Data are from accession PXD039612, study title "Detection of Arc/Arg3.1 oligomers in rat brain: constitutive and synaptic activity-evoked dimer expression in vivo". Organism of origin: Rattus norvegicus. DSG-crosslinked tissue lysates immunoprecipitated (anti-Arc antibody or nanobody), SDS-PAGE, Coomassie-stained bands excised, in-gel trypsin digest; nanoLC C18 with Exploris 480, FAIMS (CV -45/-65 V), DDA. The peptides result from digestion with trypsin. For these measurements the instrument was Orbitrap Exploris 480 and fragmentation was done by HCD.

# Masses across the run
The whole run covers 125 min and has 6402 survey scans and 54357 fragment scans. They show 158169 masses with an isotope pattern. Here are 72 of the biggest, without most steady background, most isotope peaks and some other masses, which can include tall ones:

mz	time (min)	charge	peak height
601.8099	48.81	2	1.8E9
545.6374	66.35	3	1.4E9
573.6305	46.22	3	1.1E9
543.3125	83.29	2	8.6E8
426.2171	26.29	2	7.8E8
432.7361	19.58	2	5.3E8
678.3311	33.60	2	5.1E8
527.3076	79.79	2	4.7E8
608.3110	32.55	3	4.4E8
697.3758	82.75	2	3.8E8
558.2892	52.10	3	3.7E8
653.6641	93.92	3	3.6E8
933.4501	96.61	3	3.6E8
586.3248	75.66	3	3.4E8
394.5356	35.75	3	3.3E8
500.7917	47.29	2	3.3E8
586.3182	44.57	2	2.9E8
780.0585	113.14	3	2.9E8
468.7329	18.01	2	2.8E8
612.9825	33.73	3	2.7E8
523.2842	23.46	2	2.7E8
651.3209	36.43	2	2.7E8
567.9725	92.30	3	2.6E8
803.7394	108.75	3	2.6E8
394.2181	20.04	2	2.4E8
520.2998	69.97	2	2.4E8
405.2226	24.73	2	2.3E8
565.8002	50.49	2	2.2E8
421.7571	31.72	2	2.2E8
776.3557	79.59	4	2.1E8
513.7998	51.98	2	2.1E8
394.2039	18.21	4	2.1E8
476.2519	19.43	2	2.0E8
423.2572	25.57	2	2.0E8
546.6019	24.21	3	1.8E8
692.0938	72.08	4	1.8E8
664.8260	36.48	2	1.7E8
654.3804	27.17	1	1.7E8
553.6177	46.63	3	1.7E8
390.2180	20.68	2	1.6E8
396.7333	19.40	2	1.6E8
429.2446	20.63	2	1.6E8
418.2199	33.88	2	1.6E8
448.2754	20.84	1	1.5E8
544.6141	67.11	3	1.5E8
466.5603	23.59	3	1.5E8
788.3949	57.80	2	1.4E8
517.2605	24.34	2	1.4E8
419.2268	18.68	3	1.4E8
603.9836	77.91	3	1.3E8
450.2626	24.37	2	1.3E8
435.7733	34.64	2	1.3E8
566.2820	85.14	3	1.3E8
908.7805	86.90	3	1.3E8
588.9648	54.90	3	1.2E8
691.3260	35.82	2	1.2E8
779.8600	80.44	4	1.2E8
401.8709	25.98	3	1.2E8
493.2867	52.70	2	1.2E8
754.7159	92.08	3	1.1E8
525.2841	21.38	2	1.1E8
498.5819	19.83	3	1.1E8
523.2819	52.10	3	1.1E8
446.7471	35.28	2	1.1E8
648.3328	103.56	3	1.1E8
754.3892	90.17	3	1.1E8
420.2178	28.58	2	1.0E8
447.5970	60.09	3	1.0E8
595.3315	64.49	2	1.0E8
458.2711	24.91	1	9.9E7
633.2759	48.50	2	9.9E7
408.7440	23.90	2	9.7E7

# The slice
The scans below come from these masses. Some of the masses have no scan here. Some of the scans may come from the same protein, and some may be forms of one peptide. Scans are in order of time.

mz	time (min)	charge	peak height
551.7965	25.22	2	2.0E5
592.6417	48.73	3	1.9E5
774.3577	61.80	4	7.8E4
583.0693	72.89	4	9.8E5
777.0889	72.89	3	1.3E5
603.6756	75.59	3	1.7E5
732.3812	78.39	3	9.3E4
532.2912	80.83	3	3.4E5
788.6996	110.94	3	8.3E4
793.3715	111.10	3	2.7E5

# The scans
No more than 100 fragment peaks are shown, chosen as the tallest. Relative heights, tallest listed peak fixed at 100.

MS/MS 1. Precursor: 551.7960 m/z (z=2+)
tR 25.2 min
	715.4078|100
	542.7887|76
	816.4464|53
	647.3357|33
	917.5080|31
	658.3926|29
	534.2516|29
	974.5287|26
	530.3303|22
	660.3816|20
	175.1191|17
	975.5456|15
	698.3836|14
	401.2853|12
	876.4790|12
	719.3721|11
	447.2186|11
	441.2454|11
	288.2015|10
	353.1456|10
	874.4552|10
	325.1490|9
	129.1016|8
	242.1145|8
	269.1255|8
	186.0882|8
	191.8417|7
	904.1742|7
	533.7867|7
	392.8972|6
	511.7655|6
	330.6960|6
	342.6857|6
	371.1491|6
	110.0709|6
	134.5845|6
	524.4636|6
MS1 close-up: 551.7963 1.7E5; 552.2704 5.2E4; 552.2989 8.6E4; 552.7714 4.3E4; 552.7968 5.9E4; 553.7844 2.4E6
What each peak is:
- y1 +R, 175.1191
- y2 +L, 288.2015
- y3 +L, 401.2853
- y4 +E, 530.3303
- y5 +Q, 658.3926
- y6 +G, 715.4078
- y7 +T, 816.4464
- y8 +T, 917.5080
- y9 +G, 974.5287
- b2 +QG, 186.0882
- y6-NH3, 698.3836
- b3-H2O, 269.1255
- b4-NH3, 371.1491
- precursor-H2O++, 542.7887
Likeliest peptide: QGTTGQELLR
Estimated confidence: 0.99
Protein: Serine/threonine-protein kinase ULK3 (Ulk3, D3ZHP7)

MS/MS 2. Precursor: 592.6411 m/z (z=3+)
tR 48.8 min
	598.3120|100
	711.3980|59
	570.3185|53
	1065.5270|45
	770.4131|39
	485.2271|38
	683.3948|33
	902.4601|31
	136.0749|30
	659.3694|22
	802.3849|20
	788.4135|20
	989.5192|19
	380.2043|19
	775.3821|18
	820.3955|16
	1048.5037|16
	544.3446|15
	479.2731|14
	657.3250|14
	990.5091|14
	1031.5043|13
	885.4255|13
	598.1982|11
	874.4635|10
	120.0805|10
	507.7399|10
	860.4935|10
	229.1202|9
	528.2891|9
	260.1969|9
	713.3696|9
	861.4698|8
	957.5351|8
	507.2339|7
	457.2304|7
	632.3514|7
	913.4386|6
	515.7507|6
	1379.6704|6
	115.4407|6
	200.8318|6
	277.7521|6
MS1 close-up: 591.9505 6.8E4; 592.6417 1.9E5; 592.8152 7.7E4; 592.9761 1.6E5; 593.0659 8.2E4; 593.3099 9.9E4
What each peak is:
- y2 +IK, 260.1969
- y5 +NGI, 544.3446
- y6 +D, 659.3694
- y7 +E, 788.4135
- y8 +N, 902.4601
- y9 +Y, 1065.5270
- b4, 485.2271
- b5 +I, 598.3120
- b6 +I, 711.3980
- b7 +Y, 874.4635
- y7-H2O, 770.4131
- y8-NH3, 885.4255
- y9-NH3, 1048.5037
- a4, 457.2304
- a5, 570.3185
- imm(Y), 136.0749
Likeliest peptide: R(me)GPC(cam)IIYNEDNGIIK
Estimated confidence: 0.85
Protein: Large ribosomal subunit protein uL4 (Rpl4, P50878)

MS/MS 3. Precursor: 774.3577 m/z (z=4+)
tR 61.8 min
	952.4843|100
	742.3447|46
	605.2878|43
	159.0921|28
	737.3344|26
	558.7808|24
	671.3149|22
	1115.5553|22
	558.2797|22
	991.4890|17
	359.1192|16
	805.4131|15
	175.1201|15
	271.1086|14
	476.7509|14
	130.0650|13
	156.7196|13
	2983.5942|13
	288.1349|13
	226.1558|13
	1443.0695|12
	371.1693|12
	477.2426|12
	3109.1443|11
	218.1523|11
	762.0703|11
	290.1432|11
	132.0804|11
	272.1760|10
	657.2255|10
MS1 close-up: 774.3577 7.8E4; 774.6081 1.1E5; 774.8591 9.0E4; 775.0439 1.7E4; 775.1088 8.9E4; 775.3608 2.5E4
What each peak is:
- y1 +R, 175.1201
- y2 +D, 290.1432
- y5 +SVE, 605.2878
- y6 +H, 742.3447
- y8 +PI, 952.4843
- y8++, 476.7509
- y9 +Y, 1115.5553
- y9++, 558.2797
- y12++ +DQD, 737.3344
- b2 +WT, 288.1349
- y11-NH3++, 671.3149
- b3-H2O, 371.1693
- int(PK), 226.1558
- int(DQD), 359.1192
- imm(W), 159.0921
- y9++ 13C, 558.7808
Likeliest peptide: WTTAPKPTM(ox)ADELYDQDYPIHSVEDR
Estimated confidence: 0.90
Protein: Glycine amidinotransferase, mitochondrial (Gatm, P50442)

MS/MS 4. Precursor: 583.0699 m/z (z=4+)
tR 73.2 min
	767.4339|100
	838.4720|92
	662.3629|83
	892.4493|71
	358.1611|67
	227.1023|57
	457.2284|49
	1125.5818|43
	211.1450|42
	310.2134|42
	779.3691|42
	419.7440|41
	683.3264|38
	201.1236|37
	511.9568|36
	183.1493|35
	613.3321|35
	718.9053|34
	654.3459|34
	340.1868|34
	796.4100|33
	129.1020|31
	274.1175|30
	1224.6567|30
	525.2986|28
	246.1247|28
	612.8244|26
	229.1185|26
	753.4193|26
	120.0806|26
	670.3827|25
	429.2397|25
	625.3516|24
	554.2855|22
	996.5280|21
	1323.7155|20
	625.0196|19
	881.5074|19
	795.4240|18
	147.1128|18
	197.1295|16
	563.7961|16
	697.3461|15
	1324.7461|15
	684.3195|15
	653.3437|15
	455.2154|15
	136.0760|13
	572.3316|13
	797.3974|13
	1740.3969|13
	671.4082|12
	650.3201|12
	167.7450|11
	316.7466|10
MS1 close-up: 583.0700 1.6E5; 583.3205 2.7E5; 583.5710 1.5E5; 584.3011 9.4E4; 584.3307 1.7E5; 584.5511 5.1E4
What each peak is:
- y1 +K, 147.1128
- y4 +SYK, 525.2986
- y5 +E, 654.3459
- y6 +V, 753.4193
- y7 +K, 881.5074
- y8 +D, 996.5280
- y9 +E, 1125.5818
- y10 +V, 1224.6567
- y10++, 612.8244
- y11 +V, 1323.7155
- y11++, 662.3629
- y12++ +L, 718.9053
- y13++ +P, 767.4339
- y13+++, 511.9568
- y16+++ +PEL, 625.0196
- b2 +VE, 229.1185
- b3 +E, 358.1611
- b4 +V, 457.2284
- b5 +P, 554.2855
- b6 +E, 683.3264
- b7 +L, 796.4100
- b15++, 838.4720
- y1-H2O, 129.1020
- a2, 201.1236
- int(LP-CO), 183.1493
- int(VP), 197.1295
- int(LP), 211.1450
- int(PE), 227.1023
- int(PLV), 310.2134
- int(PEL), 340.1868
- int(EEVP), 455.2154
- imm(Y), 136.0760
- y16+++ 13C, 625.3516
Likeliest peptide: VEEVPELPLVVEDKVESYKK
Estimated confidence: 0.99
Protein: Large ribosomal subunit protein uL4 (Rpl4, P50878)

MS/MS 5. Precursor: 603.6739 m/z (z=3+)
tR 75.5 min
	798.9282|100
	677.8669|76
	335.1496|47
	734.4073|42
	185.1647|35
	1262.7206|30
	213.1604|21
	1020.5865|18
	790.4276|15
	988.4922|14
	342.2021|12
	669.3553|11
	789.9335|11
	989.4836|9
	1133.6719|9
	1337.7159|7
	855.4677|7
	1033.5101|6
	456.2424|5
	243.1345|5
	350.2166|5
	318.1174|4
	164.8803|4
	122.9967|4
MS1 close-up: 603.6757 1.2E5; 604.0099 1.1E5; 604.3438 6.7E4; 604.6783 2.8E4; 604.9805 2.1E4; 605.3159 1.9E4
What each peak is:
- y2 +C(cam)R, 335.1496
- y8, 988.4922
- y11++ +PLR, 677.8669
- y12++ +L, 734.4073
- y13++ +E, 798.9282
- y14++ +I, 855.4677
- b2 +VI, 213.1604
- b3 +E, 342.2021
- y11-NH3++, 669.3553
- y13-H2O++, 789.9335
- a2, 185.1647
- int(IE), 243.1345
Likeliest peptide: VIELPLRPQLSLDC(cam)R
Estimated confidence: 0.90
Protein: Serine/threonine-protein kinase ULK3 (Ulk3, D3ZHP7)

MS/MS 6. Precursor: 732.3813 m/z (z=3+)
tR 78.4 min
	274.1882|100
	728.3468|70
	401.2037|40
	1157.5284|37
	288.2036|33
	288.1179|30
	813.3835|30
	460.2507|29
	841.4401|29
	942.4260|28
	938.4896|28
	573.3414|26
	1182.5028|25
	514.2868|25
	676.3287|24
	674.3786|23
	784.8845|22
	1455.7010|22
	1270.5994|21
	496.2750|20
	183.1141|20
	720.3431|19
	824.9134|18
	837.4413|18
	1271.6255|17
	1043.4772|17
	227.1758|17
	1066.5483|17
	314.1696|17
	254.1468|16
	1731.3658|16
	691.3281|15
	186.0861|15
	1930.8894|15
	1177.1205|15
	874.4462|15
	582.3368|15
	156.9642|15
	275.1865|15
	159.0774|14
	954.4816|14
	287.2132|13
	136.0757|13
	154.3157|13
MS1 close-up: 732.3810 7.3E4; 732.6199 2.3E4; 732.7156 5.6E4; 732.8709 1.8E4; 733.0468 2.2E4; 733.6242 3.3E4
What each peak is:
- y2 +VR, 274.1882
- y4 +AD, 460.2507
- y6 +TD, 676.3287
- y7 +H, 813.3835
- y8 +E, 942.4260
- y9 +T, 1043.4772
- y10 +N, 1157.5284
- y11 +L, 1270.5994
- y13 +GQ, 1455.7010
- y13++, 728.3468
- y14++ +L, 784.8845
- y15++ +L, 841.4401
- b4, 401.2037
- b5 +L, 514.2868
- y12-NH3++, 691.3281
- b2-H2O, 183.1141
- b3-H2O, 254.1468
- b5-H2O, 496.2750
- int(SA), 159.0774
- int(GQ), 186.0861
- int(LL), 227.1758
- int(SAE), 288.1179
- int(AEL), 314.1696
Likeliest peptide: LSAELLLGQLNTEHTDADVR
Estimated confidence: 0.99
Protein: TGF-beta activated kinase 1/MAP3K7 binding protein 1 (Tab1, A0A0U1RRU5)

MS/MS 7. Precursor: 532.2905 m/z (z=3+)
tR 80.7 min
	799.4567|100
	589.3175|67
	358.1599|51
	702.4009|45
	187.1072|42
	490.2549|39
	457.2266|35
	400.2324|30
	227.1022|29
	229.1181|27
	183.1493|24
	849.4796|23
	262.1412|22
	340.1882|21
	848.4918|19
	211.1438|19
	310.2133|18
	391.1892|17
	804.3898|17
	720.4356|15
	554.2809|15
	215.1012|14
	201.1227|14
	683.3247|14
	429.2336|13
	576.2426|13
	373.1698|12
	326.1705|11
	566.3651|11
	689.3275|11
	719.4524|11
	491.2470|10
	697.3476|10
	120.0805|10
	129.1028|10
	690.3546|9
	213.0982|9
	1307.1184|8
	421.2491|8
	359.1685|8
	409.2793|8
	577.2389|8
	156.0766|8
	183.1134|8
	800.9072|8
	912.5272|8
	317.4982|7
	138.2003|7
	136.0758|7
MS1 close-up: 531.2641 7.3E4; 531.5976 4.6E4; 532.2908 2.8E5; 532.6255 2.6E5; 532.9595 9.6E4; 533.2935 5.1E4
Compared with scan 4, this peptide measures about 734.40 Da lighter. Recurring here: scan 4's b2, b3, b4, b5 and b6. Shifted by that mass, divided by the ion's charge: scan 4's y9 to 391.1892 (y3 here), y10 to 490.2549 (y4 here), y11 to 589.3175 (y5 here), y13++ to 400.2324 (y7++ here).
What each peak is:
- y2 +DK, 262.1412
- y3 +E, 391.1892
- y4 +V, 490.2549
- y5 +V, 589.3175
- y6 +L, 702.4009
- y7 +P, 799.4567
- y7++, 400.2324
- y8 +L, 912.5272
- b2 +VE, 229.1181
- b3 +E, 358.1599
- b4 +V, 457.2266
- b5 +P, 554.2809
- b6 +E, 683.3247
- y1-H2O, 129.1028
- y3-H2O, 373.1698
- a2, 201.1227
- a4, 429.2336
- int(LP-CO), 183.1493
- int(LP), 211.1438
- int(PE), 227.1022
- int(PLV), 310.2133
- int(EVP), 326.1705
- int(PEL), 340.1882
- int(PLVV), 409.2793
Likeliest peptide: VEEVPELPLVVEDK
Estimated confidence: 0.99
Protein: Large ribosomal subunit protein uL4 (Rpl4, P50878)

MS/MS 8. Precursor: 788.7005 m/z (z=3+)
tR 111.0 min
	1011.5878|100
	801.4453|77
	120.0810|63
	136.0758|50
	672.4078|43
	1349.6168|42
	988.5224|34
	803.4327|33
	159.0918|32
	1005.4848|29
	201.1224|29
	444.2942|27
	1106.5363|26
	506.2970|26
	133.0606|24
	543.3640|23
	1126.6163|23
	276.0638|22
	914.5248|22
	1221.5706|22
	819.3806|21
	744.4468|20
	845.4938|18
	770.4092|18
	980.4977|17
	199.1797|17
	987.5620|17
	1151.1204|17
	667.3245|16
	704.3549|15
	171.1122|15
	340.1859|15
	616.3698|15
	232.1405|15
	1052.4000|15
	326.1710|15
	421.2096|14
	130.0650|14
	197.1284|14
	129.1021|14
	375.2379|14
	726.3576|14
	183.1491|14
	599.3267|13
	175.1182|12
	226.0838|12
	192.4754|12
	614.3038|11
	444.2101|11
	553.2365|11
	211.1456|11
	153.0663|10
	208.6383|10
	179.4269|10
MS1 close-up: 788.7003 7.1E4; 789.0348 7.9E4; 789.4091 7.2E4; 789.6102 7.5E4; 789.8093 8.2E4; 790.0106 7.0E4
What each peak is:
- y1 +R, 175.1182
- y2 +G, 232.1405
- y4 +IV, 444.2942
- y5 +V, 543.3640
- y6 +E, 672.4078
- y7 +E, 801.4453
- y8 +L, 914.5248
- y9 +P, 1011.5878
- y9++, 506.2970
- y10 +D, 1126.6163
- b2 +DC(cam), 276.0638
- b9, 1052.4000
- int(DPL), 326.1710
- int(PLE), 340.1859
- imm(Y), 136.0758
- imm(W), 159.0918
Likeliest peptide: DC(cam)PVSSYNEWDPLEEVIVGR
Estimated confidence: 0.99
Protein: Glycine amidinotransferase, mitochondrial (Gatm, P50442)

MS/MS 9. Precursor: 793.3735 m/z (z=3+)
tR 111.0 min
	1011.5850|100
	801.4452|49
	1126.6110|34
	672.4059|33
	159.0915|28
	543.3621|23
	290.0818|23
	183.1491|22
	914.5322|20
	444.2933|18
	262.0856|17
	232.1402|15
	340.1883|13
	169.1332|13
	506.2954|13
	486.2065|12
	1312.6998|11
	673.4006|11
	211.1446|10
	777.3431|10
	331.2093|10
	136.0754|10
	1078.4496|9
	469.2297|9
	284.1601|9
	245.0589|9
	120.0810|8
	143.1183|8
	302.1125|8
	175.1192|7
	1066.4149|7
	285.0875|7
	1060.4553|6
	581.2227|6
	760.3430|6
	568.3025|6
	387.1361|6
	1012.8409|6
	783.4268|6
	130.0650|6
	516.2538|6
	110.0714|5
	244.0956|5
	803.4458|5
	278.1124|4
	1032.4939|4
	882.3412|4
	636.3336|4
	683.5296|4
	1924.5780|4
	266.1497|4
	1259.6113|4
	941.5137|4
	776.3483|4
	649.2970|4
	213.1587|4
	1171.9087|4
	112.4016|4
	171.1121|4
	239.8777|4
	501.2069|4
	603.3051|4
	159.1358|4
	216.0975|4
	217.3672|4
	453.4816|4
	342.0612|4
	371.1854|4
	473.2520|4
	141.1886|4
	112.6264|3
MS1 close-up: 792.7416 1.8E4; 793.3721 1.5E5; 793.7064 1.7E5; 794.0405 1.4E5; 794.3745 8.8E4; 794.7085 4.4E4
What each peak is: no assignments
Likeliest peptide: no confident match

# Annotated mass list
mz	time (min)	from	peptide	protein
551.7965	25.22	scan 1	QGTTGQELLR	Ulk3
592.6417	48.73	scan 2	R(me)GPC(cam)IIYNEDNGIIK	Rpl4
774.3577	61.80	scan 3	WTTAPKPTM(ox)ADELYDQDYPIHSVEDR	Gatm
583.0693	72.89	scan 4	VEEVPELPLVVEDKVESYKK	Rpl4
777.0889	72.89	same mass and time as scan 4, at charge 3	VEEVPELPLVVEDKVESYKK	Rpl4
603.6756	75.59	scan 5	VIELPLRPQLSLDC(cam)R	Ulk3
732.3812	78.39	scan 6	LSAELLLGQLNTEHTDADVR	Tab1
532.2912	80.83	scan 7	VEEVPELPLVVEDK	Rpl4
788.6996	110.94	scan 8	DC(cam)PVSSYNEWDPLEEVIVGR	Gatm
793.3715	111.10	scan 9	unknown	-

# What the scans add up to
- Scans 1 and 5: 2 peptides of Serine/threonine-protein kinase ULK3 (Ulk3, D3ZHP7). These scans cover residues 230-244 and 358-367 of its 472 residues.
- Scans 2, 4 and 7: 3 peptides of Large ribosomal subunit protein uL4 (Rpl4, P50878). These scans cover residues 144-163 and 205-219 of its 421 residues.
- Scans 3 and 8: 2 peptides of Glycine amidinotransferase, mitochondrial (Gatm, P50442). These scans cover residues 63-82 and 210-235 of its 423 residues.